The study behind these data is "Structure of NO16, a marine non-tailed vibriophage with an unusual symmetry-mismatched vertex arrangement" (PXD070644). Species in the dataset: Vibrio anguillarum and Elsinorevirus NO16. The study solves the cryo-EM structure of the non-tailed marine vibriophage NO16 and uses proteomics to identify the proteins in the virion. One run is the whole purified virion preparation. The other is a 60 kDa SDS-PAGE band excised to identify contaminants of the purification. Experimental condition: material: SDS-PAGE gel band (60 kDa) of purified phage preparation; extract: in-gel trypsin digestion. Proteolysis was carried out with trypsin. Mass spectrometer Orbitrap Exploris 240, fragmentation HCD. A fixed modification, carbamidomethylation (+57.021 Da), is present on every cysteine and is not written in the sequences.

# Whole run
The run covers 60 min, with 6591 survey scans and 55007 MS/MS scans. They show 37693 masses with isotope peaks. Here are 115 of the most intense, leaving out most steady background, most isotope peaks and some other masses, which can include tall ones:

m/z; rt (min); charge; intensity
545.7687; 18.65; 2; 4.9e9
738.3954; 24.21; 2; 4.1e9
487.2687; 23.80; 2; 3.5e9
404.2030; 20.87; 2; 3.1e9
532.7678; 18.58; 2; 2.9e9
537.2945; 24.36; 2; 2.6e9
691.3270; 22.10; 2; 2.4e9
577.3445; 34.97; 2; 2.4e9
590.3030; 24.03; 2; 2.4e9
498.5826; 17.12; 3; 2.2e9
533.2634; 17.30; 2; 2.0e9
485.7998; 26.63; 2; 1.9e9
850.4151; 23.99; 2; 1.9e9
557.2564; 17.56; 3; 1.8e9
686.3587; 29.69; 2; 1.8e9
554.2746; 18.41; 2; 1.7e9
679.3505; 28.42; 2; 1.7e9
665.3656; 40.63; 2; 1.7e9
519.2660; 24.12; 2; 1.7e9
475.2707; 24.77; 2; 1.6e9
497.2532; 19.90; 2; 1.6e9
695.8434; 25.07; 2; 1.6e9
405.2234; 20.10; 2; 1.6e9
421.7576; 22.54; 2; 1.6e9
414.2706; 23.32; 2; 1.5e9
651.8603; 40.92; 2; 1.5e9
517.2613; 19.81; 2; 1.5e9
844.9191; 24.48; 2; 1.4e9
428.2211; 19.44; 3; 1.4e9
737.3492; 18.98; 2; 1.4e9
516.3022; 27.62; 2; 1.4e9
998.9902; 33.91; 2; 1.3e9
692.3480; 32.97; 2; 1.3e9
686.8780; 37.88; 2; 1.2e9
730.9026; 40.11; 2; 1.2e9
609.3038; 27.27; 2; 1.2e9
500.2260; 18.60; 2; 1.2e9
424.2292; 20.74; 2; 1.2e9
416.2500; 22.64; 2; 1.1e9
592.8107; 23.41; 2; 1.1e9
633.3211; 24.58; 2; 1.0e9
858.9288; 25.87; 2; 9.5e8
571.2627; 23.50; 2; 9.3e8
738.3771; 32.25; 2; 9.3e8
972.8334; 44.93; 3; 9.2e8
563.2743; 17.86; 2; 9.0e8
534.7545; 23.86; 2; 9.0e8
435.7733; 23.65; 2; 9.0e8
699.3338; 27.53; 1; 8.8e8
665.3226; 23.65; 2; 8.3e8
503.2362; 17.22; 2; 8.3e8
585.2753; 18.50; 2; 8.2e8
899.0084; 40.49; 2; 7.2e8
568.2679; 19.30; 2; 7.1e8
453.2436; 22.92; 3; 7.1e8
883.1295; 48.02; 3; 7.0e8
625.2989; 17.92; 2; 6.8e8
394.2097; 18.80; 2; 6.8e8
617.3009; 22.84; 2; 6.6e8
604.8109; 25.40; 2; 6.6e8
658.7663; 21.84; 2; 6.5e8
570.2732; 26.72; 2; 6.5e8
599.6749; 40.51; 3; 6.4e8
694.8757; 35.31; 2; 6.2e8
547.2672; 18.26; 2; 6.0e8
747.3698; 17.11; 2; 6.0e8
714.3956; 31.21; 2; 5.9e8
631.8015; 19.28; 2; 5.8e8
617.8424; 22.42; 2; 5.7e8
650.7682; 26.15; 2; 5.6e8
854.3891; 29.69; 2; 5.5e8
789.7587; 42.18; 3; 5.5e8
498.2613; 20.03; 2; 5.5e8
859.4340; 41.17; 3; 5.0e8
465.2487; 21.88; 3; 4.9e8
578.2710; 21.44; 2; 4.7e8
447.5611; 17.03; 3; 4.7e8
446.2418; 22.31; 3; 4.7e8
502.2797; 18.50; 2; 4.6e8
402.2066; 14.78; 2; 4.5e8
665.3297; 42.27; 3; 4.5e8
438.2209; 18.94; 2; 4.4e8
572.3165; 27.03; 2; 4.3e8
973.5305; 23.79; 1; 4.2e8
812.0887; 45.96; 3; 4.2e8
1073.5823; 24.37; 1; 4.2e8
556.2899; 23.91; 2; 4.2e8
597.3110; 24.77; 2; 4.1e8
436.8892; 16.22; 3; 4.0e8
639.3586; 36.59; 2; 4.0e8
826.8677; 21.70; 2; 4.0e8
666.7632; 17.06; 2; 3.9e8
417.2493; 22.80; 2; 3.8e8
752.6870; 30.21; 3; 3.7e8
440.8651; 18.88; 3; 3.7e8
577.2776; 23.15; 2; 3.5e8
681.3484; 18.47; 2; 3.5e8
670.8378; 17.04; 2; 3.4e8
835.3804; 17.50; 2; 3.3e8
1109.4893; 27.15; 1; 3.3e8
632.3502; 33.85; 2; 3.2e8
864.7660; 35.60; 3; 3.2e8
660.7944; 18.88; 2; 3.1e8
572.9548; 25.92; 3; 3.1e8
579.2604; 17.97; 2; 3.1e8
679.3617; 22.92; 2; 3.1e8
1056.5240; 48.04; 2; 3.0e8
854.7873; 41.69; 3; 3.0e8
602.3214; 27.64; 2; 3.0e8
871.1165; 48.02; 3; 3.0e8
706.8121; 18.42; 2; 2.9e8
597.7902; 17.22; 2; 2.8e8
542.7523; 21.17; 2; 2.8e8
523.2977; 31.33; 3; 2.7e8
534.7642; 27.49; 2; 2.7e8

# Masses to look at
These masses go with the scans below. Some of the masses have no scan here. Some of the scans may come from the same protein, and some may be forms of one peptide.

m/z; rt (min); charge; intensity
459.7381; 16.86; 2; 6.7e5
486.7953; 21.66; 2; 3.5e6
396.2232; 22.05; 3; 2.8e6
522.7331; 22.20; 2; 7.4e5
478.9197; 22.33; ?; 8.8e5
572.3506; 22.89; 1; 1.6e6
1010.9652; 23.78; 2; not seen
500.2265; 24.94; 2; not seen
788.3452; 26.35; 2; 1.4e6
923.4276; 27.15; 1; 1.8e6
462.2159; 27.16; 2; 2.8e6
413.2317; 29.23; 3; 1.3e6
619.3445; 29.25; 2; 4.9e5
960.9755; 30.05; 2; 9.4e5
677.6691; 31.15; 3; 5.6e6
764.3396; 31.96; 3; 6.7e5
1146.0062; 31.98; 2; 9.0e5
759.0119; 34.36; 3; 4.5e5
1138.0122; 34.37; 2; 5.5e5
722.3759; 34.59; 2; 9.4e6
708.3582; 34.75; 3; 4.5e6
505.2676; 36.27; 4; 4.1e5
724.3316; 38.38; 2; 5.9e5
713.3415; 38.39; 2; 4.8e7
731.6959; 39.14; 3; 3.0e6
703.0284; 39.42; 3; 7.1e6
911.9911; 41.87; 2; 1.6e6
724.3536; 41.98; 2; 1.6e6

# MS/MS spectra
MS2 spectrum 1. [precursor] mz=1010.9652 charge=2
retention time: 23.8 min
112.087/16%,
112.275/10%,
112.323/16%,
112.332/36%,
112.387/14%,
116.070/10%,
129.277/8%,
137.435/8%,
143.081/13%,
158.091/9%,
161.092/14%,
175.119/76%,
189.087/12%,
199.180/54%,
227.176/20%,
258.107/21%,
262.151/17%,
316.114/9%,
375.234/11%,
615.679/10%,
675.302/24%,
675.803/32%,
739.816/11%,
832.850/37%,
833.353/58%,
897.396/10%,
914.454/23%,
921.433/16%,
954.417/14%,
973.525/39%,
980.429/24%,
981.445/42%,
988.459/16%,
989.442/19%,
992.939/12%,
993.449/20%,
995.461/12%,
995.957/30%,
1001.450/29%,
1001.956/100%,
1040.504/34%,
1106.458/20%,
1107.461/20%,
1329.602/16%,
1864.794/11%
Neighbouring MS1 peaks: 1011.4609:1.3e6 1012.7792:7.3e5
Best hit: unassigned

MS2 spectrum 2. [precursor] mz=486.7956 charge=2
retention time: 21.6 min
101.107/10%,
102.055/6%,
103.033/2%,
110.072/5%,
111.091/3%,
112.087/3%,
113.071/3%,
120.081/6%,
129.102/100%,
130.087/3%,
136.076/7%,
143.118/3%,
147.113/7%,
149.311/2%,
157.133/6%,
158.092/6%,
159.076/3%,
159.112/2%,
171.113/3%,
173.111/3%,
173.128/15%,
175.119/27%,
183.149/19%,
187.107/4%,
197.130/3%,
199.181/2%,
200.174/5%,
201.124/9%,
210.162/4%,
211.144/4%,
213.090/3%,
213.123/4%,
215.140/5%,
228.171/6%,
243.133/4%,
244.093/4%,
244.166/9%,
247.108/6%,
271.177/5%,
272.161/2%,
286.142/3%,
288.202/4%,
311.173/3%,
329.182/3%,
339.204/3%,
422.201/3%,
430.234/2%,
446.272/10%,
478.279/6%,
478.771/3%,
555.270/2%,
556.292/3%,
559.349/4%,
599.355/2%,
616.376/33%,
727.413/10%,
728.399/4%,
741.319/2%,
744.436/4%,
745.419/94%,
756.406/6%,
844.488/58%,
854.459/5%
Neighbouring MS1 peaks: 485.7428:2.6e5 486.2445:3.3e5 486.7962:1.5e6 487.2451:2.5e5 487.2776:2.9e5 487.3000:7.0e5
Best hit: KVEGISALR
Confidence: confident
Fragment annotation: y1 175.119, y2 288.202, y4 446.272, y5 559.349, y6 616.376, y7 745.419, y8 844.488, b2 228.171, y1-NH3 158.092, y2-NH3 271.177, y6-NH3 599.355, y7-H2O 727.413, y7-NH3 728.399, b2-H2O 210.162, b2-NH3 211.144, b3-H2O 339.204, a1 101.107, a2 200.174, precursor-NH3++ 478.279, GI-CO internal 143.118, SA internal 159.076, GI internal 171.113, IS-CO internal 173.128, IS internal 201.124, ISA internal 272.161, GISA internal 329.182, imm. E 102.055, imm. R-NH3 112.087

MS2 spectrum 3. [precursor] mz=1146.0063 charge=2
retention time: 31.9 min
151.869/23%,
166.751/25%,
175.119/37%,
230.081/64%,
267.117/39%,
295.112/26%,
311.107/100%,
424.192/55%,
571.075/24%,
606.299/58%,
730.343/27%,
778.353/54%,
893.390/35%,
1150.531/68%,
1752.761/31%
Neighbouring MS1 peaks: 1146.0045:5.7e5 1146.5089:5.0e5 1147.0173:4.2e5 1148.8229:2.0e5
Best hit: YM[+15.9949]LVDGQGNFGSIDGDSAAAMR
Confidence: probable
Fragment annotation: y1 175.119, y6 606.299, y8 778.353, y9 893.390, y12 1150.531, b2 311.107, b3 424.192

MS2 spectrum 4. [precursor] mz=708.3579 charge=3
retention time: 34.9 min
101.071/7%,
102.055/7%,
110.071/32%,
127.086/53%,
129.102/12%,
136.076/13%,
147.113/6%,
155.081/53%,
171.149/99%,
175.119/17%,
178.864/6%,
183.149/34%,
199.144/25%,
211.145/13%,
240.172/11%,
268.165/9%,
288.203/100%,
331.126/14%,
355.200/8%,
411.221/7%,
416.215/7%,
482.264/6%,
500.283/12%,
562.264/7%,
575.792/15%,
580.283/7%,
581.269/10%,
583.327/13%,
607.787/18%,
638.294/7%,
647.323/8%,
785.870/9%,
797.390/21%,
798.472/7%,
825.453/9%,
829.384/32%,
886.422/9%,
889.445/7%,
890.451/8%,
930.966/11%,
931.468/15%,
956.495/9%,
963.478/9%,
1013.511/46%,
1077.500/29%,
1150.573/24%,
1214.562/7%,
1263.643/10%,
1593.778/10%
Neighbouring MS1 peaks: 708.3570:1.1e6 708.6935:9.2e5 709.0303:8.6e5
Best hit: VVGPISGADLHGMLEM[+15.9949]PDLR
Confidence: confident
Fragment annotation: y1 175.119, y2 288.203, y4 500.283, y5 647.323, y7 889.445, y9 1077.500, y10 1214.562, y10++ 607.787, y14++ 785.870, y15++ 829.384, b2 199.144, y9-CH4SO 1013.511, y10-CH4SO 1150.573, y11-CH4SO 1263.643, y15-CH4SO 1593.778, y15-CH4SO++ 797.390, a2 171.149, GP-CO internal 127.086, GP internal 155.081, PI-CO internal 183.149, PI internal 211.145, GPI internal 268.165, SGAD internal 331.126, GPIS internal 355.200, imm. E 102.055, imm. H 110.071, y7 iso1 890.451

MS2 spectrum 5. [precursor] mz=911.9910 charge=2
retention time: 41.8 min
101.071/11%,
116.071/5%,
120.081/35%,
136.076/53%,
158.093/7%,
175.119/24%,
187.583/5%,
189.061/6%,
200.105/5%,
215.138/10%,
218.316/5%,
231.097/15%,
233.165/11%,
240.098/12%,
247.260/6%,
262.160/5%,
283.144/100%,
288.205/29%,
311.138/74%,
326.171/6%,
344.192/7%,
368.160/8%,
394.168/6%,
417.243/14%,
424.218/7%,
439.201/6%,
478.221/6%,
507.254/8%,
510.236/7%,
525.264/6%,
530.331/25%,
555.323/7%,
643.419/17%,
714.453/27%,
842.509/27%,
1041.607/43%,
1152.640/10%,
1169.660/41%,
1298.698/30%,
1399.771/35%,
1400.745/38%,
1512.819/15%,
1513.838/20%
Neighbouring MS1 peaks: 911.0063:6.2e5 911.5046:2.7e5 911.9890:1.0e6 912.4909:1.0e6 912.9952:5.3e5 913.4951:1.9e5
Best hit: YFLTEQQAQAILELR
Confidence: confident
Fragment annotation: y1 175.119, y2 288.205, y3 417.243, y4 530.331, y5 643.419, y6 714.453, y7 842.509, y9 1041.607, y10 1169.660, y11 1298.698, y12 1399.771, y13 1512.819, b2 311.138, b3 424.218, b4 525.264, y1-NH3 158.093, y10-NH3 1152.640, b4-H2O 507.254, a2 283.144, QA internal 200.105, LT internal 215.138, TE internal 231.097, imm. Q 101.071, imm. F 120.081, imm. Y 136.076

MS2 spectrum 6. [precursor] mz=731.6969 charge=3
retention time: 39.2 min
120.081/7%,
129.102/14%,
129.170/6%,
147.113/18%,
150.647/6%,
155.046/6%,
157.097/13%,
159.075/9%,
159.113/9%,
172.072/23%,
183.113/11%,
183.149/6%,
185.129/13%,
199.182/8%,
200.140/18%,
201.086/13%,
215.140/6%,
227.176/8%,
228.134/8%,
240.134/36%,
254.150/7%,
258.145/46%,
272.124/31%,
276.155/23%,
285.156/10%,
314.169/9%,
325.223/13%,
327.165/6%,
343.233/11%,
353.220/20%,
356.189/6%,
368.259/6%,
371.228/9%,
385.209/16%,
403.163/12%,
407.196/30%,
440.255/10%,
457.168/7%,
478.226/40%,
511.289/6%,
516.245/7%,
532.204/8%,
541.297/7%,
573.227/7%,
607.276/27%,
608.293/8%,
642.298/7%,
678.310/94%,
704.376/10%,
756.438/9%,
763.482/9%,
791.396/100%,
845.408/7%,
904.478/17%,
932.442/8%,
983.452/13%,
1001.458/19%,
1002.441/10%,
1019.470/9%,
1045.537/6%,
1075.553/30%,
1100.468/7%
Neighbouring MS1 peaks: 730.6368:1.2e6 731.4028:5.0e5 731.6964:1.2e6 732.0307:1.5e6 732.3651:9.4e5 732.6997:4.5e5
Best hit: no confident match

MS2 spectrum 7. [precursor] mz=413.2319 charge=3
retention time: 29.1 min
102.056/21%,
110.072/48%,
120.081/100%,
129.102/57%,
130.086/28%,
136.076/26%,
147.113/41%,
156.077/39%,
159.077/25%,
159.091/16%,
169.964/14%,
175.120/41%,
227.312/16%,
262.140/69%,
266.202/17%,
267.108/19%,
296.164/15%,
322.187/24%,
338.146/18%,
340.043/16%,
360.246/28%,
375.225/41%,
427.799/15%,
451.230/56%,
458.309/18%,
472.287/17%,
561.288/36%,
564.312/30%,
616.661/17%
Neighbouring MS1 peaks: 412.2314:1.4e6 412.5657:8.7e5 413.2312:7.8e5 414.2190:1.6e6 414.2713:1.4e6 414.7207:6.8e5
Best hit: IAHELLADLDK
Confidence: confident
Fragment annotation: y1 147.113, y2 262.140, y3 375.225, y5 561.288, b3 322.187, b4 451.230, b5 564.312, y1-H2O 129.102, y1-NH3 130.086, HE internal 267.108, AHE internal 338.146, imm. E 102.056, imm. H 110.072

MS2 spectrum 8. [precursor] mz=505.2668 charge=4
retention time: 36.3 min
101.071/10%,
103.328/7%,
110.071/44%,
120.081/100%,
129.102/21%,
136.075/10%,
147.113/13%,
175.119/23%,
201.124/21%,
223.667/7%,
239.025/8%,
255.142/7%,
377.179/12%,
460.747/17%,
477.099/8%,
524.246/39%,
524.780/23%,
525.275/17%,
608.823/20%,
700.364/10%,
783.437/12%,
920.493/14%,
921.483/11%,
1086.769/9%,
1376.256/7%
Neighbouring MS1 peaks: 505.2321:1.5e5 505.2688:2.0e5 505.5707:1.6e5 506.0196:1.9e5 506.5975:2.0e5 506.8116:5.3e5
Best hit: SLRPESLHQVSFLFSDR
Confidence: probable
Fragment annotation: y1 175.119, y3 377.179, y4 524.246, b2 201.124, b7 783.437, b8 920.493, b8++ 460.747, b9++ 524.780, b11-H2O++ 608.823, imm. Q 101.071, imm. H 110.071, imm. F 120.081

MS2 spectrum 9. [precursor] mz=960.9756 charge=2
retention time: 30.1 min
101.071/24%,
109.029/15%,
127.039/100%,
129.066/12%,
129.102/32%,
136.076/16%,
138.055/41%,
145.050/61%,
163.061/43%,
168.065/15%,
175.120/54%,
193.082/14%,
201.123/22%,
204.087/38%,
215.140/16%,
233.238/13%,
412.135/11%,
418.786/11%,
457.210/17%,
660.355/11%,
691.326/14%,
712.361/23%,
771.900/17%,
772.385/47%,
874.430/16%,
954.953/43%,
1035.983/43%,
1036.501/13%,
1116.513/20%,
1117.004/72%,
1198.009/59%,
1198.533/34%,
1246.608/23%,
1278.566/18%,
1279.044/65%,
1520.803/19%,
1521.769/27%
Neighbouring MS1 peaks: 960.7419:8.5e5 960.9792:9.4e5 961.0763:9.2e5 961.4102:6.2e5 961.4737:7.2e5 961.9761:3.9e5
Best hit: unidentified

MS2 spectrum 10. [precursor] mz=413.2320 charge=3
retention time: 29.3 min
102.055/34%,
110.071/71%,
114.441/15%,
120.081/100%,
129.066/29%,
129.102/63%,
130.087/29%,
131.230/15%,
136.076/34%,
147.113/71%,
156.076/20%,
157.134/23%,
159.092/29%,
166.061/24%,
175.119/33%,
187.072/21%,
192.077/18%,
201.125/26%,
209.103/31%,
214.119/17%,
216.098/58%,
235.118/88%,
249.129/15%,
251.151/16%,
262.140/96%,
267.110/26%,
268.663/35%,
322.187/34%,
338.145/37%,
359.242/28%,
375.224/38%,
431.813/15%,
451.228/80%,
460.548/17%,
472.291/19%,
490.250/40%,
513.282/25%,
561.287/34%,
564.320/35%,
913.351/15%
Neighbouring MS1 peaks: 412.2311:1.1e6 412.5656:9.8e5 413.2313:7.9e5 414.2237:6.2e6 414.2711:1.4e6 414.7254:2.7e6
The same precursor as scan 7 and at about the same time. Recurring here: that scan's b3, b4, b5, y1, y2, y3 and y5.
Best hit: IAHELLADLDK
Confidence: confident
Fragment annotation: y1 147.113, y2 262.140, y3 375.224, y4 490.250, y5 561.287, b3 322.187, b4 451.228, b5 564.320, y1-H2O 129.102, y1-NH3 130.087, a2 157.134, AHE internal 338.145, imm. E 102.055, imm. H 110.071

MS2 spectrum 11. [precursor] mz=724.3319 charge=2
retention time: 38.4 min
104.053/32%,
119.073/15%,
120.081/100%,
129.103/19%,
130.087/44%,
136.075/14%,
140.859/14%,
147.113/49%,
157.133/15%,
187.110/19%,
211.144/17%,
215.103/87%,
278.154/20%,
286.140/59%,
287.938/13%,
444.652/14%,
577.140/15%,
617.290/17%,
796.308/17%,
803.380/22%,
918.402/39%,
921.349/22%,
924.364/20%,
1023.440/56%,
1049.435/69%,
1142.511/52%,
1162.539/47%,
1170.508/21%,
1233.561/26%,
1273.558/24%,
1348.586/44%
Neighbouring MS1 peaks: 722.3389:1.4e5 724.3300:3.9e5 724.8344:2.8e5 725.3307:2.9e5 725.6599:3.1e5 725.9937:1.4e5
Best hit: VDALMDEINFMK + a sodium ion in place of a proton (+21.982 Da) (site open)
Confidence: probable
Fragment annotation: y1 147.113, y2 278.154, y6 803.380, y7 918.402, y8 1049.435, y9 1162.539, y10 1233.561, y10++ 617.290, y11 1348.586, b2 215.103, b3 286.140, b7 796.308, b9 1023.440, b10 1170.508, y1-H2O 129.103, y1-NH3 130.087, a2 187.110, a10 1142.511, imm. M 104.053, imm. F 120.081

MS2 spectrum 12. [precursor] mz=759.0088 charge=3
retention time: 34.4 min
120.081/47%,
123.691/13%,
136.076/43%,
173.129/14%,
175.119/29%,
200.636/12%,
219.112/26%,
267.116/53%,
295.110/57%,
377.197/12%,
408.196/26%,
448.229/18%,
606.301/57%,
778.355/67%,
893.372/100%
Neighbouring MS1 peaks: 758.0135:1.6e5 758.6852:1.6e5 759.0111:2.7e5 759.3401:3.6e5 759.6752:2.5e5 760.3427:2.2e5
Against scan 3, the neutral mass is about 15.99 Da lighter. The peaks in common include scan 3's y1, y6, y8 and y9. Moved by the same mass: scan 3's b2 to 295.110, b3 to 408.196.
Best hit: YMLVDGQGNFGSIDGDSAAAMR
Confidence: probable
Fragment annotation: y1 175.119, y3 377.197, y4 448.229, y6 606.301, y8 778.355, y9 893.372, b2 295.110, b3 408.196, a2 267.116, imm. F 120.081, imm. Y 136.076

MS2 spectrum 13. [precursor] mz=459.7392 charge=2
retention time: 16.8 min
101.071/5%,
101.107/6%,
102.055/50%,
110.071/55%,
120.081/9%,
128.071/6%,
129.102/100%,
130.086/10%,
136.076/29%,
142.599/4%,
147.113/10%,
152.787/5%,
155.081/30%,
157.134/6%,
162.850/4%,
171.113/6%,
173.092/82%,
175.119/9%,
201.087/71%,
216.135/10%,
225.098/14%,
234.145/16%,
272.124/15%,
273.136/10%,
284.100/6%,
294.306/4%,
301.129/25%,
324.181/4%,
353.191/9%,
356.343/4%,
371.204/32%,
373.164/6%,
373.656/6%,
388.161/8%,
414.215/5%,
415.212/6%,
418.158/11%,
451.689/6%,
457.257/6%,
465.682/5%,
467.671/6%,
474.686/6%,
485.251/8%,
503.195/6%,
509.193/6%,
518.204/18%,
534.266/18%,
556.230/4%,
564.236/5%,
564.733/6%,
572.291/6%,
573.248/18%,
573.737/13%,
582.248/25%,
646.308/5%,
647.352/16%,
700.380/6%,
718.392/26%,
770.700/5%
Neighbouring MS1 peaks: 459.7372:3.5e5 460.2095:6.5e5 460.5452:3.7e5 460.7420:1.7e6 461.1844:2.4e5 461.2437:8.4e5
Best hit: AEALYHSK
Confidence: confident
Fragment annotation: y1 147.113, y2 234.145, y3 371.204, y4 534.266, y5 647.352, y5++ 324.181, y6 718.392, b2 201.087, b3 272.124, y1-H2O 129.102, y1-NH3 130.086, y2-H2O 216.135, y3-H2O 353.191, y6-H2O 700.380, y7-H2O++ 415.212, a2 173.092, HS internal 225.098, YH-CO internal 273.136, YH internal 301.129, YHS internal 388.161, LYH internal 414.215, ALYH internal 485.251, imm. K 101.107, imm. E 102.055, imm. H 110.071, imm. Y 136.076

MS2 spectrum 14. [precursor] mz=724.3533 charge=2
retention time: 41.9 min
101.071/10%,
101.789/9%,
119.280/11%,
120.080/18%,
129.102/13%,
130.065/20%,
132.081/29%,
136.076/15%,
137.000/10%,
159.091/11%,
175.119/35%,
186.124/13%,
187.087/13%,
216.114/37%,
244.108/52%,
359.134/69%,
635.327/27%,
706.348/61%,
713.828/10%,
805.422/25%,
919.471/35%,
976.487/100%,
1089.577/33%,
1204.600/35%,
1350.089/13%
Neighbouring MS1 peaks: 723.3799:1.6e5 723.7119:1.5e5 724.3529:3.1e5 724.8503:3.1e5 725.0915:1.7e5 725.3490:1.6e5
Best hit: GWDLGNVASMLER
Confidence: confident
Fragment annotation: y1 175.119, y5 635.327, y6 706.348, y7 805.422, y8 919.471, y9 976.487, y10 1089.577, y11 1204.600, b2 244.108, b3 359.134, a2 216.114, imm. W 159.091

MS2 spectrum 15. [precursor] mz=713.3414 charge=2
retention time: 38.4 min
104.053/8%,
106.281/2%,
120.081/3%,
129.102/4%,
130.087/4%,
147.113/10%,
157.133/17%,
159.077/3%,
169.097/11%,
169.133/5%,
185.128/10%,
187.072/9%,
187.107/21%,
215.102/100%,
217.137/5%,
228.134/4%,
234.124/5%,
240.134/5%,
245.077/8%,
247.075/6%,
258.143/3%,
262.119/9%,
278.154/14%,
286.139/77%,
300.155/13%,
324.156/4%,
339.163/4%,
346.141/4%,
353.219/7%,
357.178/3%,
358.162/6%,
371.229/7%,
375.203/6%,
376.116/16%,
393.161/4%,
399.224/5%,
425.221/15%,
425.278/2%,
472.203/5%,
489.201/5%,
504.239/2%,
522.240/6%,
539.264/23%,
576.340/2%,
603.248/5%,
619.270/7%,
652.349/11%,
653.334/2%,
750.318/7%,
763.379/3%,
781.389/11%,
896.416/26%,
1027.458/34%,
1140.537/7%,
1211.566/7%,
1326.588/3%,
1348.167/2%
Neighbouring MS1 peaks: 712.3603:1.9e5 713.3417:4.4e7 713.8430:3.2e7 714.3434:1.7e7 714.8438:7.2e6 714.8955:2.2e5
Against scan 11, this peptide measures about 21.98 Da lighter. The peaks in common include that scan's b2, b3, y1 and y2. Shifted by that mass: scan 11's y6 to 781.389, y7 to 896.416, y8 to 1027.458, y9 to 1140.537.
Best hit: VDALMDEINFMK
Confidence: confident
Fragment annotation: y1 147.113, y2 278.154, y3 425.221, y4 539.264, y5 652.349, y6 781.389, y7 896.416, y8 1027.458, y9 1140.537, b2 215.102, b3 286.139, b4 399.224, y1-H2O 129.102, y1-NH3 130.087, y4-NH3 522.240, y6-H2O 763.379, a2 187.107, a3 258.143, a4 371.229, AL-CO internal 157.133, DA-CO internal 159.077, AL internal 185.128, DA internal 187.072, IN internal 228.134, NF-CO internal 234.124, DE internal 245.077, MD internal 247.075, NF internal 262.119, DAL internal 300.155, EIN-H2O internal 339.163, EIN internal 357.178, DEI internal 358.162, INF internal 375.203, MDE internal 376.116, NFM internal 393.161, DEIN internal 472.203, LMDE internal 489.201, imm. M 104.053, imm. F 120.081

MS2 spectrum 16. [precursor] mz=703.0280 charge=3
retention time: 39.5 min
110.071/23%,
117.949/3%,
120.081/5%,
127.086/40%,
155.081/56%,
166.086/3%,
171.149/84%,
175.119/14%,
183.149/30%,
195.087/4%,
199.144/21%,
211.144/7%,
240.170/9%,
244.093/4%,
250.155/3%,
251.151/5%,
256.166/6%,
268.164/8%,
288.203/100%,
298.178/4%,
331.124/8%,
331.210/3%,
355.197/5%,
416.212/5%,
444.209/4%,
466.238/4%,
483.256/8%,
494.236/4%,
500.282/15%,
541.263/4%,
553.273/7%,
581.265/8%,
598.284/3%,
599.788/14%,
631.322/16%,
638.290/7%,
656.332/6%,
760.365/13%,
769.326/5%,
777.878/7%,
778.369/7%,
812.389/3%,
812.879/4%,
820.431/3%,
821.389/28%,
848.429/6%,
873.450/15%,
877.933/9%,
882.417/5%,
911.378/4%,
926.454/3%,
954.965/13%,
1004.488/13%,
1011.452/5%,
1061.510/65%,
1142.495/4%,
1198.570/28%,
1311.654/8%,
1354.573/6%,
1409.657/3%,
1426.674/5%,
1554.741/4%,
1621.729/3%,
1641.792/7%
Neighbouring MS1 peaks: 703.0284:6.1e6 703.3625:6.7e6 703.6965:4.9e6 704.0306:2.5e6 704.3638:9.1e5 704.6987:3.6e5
Compared with scan 4, this peptide measures about 15.99 Da lighter. Recurring here: that scan's b2, y1, y2 and y4. Moved by the same mass, divided by the ion's charge: that scan's y5 to 631.322, y7 to 873.450, y9 to 1061.510, y10 to 1198.570, y10++ to 599.788.
Best hit: VVGPISGADLHGMLEMPDLR
Confidence: confident
Fragment annotation: y1 175.119, y2 288.203, y4 500.282, y5 631.322, y6 760.365, y7 873.450, y8 1004.488, y9 1061.510, y10 1198.570, y10++ 599.788, y11 1311.654, y11++ 656.332, y12 1426.674, y14 1554.741, y14++ 777.878, y15++ 821.389, y16++ 877.933, y17++ 926.454, y18++ 954.965, b2 199.144, b3 256.166, y4-NH3 483.256, y8-NH3++ 494.236, y12-NH3 1409.657, y15-H2O++ 812.389, y15-NH3++ 812.879, a2 171.149, GP-CO internal 127.086, GP internal 155.081, PI-CO internal 183.149, HG internal 195.087, PI internal 211.144, GAD internal 244.093, LH internal 251.151, GPI internal 268.164, PIS internal 298.178, SGAD internal 331.124, GPIS internal 355.197, PISGAD internal 541.263, imm. H 110.071

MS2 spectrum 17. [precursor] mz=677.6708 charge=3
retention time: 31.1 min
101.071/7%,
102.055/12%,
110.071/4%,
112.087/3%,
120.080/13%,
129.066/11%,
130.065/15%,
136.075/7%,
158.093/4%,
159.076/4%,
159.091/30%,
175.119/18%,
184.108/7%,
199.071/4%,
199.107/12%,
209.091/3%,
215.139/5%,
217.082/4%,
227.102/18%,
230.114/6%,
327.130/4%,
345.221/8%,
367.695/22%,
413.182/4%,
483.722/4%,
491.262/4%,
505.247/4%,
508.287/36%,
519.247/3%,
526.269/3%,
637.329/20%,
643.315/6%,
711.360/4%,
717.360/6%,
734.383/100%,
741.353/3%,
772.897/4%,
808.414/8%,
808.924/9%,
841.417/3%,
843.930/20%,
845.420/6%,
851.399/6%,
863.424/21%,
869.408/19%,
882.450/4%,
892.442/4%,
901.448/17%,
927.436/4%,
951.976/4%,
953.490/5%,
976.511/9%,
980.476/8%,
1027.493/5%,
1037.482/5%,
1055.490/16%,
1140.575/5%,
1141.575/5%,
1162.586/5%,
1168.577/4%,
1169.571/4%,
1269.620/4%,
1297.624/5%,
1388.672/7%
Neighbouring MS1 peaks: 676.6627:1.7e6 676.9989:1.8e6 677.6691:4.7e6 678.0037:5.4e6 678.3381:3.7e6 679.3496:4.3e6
Best hit: AGTDAARPEWLEPEYGIR
Confidence: confident
Fragment annotation: y1 175.119, y3 345.221, y4 508.287, y5 637.329, y6 734.383, y6++ 367.695, y7 863.424, y8 976.511, y9 1162.586, y11 1388.672, y12++ 772.897, y13++ 808.414, y14++ 843.930, y15++ 901.448, y16++ 951.976, y17++ 980.476, b2 129.066, b3 230.114, b7 643.315, b9 869.408, b10 1055.490, b11 1168.577, b12 1297.624, y1-NH3 158.093, y4-NH3 491.262, y6-NH3 717.360, y7-H2O 845.420, y15-H2O++ 892.442, b4-H2O 327.130, b9-H2O 851.399, b10-H2O 1037.482, b10-H2O++ 519.247, a2 101.071, a9 841.417, a10 1027.493, a11 1140.575, a12 1269.620, GT internal 159.076, TD-H2O internal 199.071, PE-CO internal 199.107, PE-H2O internal 209.091, TD internal 217.082, PE internal 227.102, PEW internal 413.182, PEWL internal 526.269, imm. E 102.055, imm. R-NH3 112.087, imm. Y 136.075, imm. W 159.091, a11 iso1 1141.575, b11 iso1 1169.571

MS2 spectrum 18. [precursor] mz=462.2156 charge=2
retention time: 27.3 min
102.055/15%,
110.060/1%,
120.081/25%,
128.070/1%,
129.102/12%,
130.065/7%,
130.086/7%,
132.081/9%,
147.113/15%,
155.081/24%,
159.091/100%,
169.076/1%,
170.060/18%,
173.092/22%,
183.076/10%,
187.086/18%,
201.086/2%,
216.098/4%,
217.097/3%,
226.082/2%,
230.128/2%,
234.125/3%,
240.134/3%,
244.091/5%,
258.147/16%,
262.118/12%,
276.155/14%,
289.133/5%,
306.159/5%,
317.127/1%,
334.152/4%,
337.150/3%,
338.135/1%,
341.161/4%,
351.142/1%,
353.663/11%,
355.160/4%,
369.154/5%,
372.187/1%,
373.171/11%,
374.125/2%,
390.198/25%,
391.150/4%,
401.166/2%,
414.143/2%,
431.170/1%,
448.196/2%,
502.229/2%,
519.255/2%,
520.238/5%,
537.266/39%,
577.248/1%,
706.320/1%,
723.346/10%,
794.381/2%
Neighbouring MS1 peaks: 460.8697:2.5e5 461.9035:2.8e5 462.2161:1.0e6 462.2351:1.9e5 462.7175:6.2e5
Best hit: EAWFNEK
Confidence: confident
Fragment annotation: y1 147.113, y2 276.155, y3 390.198, y4 537.266, y5 723.346, y6 794.381, b2 201.086, y1-H2O 129.102, y1-NH3 130.086, y2-H2O 258.147, y3-H2O 372.187, y3-NH3 373.171, y4-H2O 519.255, y4-NH3 520.238, y5-NH3 706.320, y5-NH3++ 353.663, b2-H2O 183.076, b3-H2O 369.154, a1 102.055, a2 173.092, NE-CO internal 216.098, NE-H2O internal 226.082, FN-CO internal 234.125, NE internal 244.091, FN internal 262.118, WF-CO internal 306.159, WF internal 334.152, WFN internal 448.196, imm. F 120.081, imm. W 159.091

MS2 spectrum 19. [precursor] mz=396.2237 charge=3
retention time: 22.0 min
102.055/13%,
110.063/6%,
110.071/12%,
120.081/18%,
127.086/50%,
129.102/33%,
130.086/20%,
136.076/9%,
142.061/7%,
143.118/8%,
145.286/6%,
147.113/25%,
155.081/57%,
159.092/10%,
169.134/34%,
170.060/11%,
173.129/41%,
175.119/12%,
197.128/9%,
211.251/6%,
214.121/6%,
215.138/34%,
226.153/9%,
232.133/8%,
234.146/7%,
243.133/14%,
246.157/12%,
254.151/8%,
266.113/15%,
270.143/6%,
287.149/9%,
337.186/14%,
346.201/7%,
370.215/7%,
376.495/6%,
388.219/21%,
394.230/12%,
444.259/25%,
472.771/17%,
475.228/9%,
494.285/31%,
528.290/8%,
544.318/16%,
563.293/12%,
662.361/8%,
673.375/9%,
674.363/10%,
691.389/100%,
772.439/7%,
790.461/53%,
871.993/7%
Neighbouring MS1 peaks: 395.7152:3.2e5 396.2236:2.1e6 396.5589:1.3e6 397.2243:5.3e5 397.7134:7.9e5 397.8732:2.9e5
Best hit: IEGPVFRPGSK
Confidence: confident
Fragment annotation: y1 147.113, y2 234.146, y4 388.219, y5 544.318, y6 691.389, y6++ 346.201, y7 790.461, y8++ 444.259, y9++ 472.771, b2 243.133, y1-H2O 129.102, y1-NH3 130.086, y4-H2O 370.215, y6-H2O 673.375, y6-NH3 674.363, y7-H2O 772.439, y10-H2O++ 528.290, a2 215.138, GP-CO internal 127.086, GP internal 155.081, PV-CO internal 169.134, PV internal 197.128, GPV internal 254.151, imm. E 102.055, imm. F 120.081

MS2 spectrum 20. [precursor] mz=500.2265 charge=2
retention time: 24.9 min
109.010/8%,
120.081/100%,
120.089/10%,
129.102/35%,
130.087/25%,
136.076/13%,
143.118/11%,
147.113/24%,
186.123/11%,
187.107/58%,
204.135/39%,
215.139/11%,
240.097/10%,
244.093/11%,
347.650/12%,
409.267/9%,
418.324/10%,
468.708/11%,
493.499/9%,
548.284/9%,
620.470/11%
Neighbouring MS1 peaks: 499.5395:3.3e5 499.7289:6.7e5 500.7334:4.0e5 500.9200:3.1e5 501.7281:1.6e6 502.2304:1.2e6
Best hit: not identified

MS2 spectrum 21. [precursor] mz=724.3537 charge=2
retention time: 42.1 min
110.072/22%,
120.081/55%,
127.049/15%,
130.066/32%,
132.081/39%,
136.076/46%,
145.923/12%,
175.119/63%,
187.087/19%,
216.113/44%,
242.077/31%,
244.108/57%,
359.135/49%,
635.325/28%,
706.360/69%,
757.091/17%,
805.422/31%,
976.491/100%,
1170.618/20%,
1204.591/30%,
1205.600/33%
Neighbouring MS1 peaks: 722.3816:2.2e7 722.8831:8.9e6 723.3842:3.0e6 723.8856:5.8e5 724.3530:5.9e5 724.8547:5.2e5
Same precursor as scan 14 and at about the same time. Shared peaks include scan 14's b2, b3, y1, y5, y6, y7, y9 and y11.
Best hit: GWDLGNVASMLER
Confidence: confident
Fragment annotation: y1 175.119, y5 635.325, y6 706.360, y7 805.422, y9 976.491, y11 1204.591, b2 244.108, b3 359.135, a2 216.113, y11 iso1 1205.600

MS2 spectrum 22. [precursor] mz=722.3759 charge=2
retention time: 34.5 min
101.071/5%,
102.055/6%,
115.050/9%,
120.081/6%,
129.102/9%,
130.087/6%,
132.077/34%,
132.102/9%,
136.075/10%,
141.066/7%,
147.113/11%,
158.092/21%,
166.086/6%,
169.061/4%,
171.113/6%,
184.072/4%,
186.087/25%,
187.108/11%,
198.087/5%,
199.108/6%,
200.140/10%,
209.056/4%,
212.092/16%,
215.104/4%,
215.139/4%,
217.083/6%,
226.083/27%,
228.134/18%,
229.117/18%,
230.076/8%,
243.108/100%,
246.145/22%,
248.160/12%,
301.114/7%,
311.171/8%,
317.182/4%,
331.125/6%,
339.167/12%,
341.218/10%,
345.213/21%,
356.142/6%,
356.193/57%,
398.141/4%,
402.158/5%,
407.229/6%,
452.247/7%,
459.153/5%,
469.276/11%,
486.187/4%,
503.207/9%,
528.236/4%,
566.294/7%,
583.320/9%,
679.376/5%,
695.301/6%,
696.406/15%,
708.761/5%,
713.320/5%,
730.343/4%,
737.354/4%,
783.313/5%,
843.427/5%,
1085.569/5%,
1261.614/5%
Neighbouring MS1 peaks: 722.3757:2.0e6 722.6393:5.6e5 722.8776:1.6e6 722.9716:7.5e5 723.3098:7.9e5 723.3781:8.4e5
Best hit: NQILNLTTDNANI
Confidence: confident
Fragment annotation: y1 132.102, y2 246.145, y3 317.182, b2 243.108, b3 356.193, b4 469.276, b5 583.320, b6 696.406, y2-H2O 228.134, y2-NH3 229.117, y5-H2O 528.236, y7-H2O 730.343, y8-H2O 843.427, b2-NH3 226.083, b3-NH3 339.167, b4-NH3 452.247, b5-NH3 566.294, b6-NH3 679.376, NA-CO internal 158.092, NA internal 186.087, LT internal 215.139, TD internal 217.083, DN internal 230.076, DNA internal 301.114, TDN internal 331.125, ILN internal 341.218, imm. Q 101.071

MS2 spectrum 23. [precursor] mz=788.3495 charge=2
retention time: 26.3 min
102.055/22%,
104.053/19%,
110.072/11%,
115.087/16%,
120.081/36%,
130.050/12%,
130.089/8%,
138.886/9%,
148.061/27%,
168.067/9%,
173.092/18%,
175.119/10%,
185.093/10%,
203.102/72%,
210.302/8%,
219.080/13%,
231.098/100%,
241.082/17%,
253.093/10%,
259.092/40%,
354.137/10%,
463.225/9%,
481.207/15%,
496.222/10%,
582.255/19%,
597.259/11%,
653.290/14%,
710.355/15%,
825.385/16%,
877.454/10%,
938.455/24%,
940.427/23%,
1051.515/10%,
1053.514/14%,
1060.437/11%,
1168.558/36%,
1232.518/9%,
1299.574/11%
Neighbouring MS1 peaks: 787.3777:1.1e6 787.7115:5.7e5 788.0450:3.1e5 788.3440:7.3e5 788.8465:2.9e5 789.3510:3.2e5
Best hit: TEITAATHDIDMEE
Confidence: confident
Fragment annotation: y1 148.061, y9 1060.437, y11 1232.518, b2 231.098, b9 940.427, b10 1053.514, b11 1168.558, b12 1299.574, y1-H2O 130.050, y2-H2O 259.092, a2 203.102, TA internal 173.092, HD internal 253.093, HDID internal 481.207, imm. E 102.055, imm. M 104.053, imm. H 110.072

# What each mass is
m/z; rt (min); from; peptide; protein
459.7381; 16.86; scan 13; AEALYHSK; -
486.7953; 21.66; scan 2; KVEGISALR; gyrA
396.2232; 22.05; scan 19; IEGPVFRPGSK; -
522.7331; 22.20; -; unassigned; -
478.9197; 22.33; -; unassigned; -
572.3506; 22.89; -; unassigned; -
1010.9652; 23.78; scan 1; unassigned; -
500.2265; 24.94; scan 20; unassigned; -
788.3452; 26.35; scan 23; TEITAATHDIDMEE; gyrA
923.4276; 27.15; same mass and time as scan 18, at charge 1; EAWFNEK; -
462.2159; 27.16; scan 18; EAWFNEK; -
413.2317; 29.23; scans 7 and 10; IAHELLADLDK; gyrA
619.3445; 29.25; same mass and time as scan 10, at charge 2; IAHELLADLDK; gyrA
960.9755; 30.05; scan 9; unassigned; -
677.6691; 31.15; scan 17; AGTDAARPEWLEPEYGIR; gyrA
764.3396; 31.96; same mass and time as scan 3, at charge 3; YM[+15.9949]LVDGQGNFGSIDGDSAAAMR; gyrA
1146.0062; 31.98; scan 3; YM[+15.9949]LVDGQGNFGSIDGDSAAAMR; gyrA
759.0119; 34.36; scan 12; YMLVDGQGNFGSIDGDSAAAMR; gyrA
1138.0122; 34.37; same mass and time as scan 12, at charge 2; YMLVDGQGNFGSIDGDSAAAMR; gyrA
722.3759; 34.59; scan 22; NQILNLTTDNANI; -
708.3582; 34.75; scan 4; VVGPISGADLHGMLEM[+15.9949]PDLR; -
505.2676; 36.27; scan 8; SLRPESLHQVSFLFSDR; -
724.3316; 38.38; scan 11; VDALMDEINFMK + a sodium ion in place of a proton (+21.982 Da) (site open); -
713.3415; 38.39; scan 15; VDALMDEINFMK; -
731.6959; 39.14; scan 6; unassigned; -
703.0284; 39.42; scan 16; VVGPISGADLHGMLEMPDLR; -
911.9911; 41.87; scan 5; YFLTEQQAQAILELR; gyrA
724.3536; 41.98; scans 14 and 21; GWDLGNVASMLER; gyrA

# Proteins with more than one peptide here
- Scans 2, 3, 5, 7, 10, 12, 14, 17, 21 and 23: 7 peptides of DNA gyrase subunit A (gyrA, A0ABR9Z2P9). These scans cover residues 100-121, 130-140, 284-292, 413-443, 447-461 and 518-531 of its 907 residues.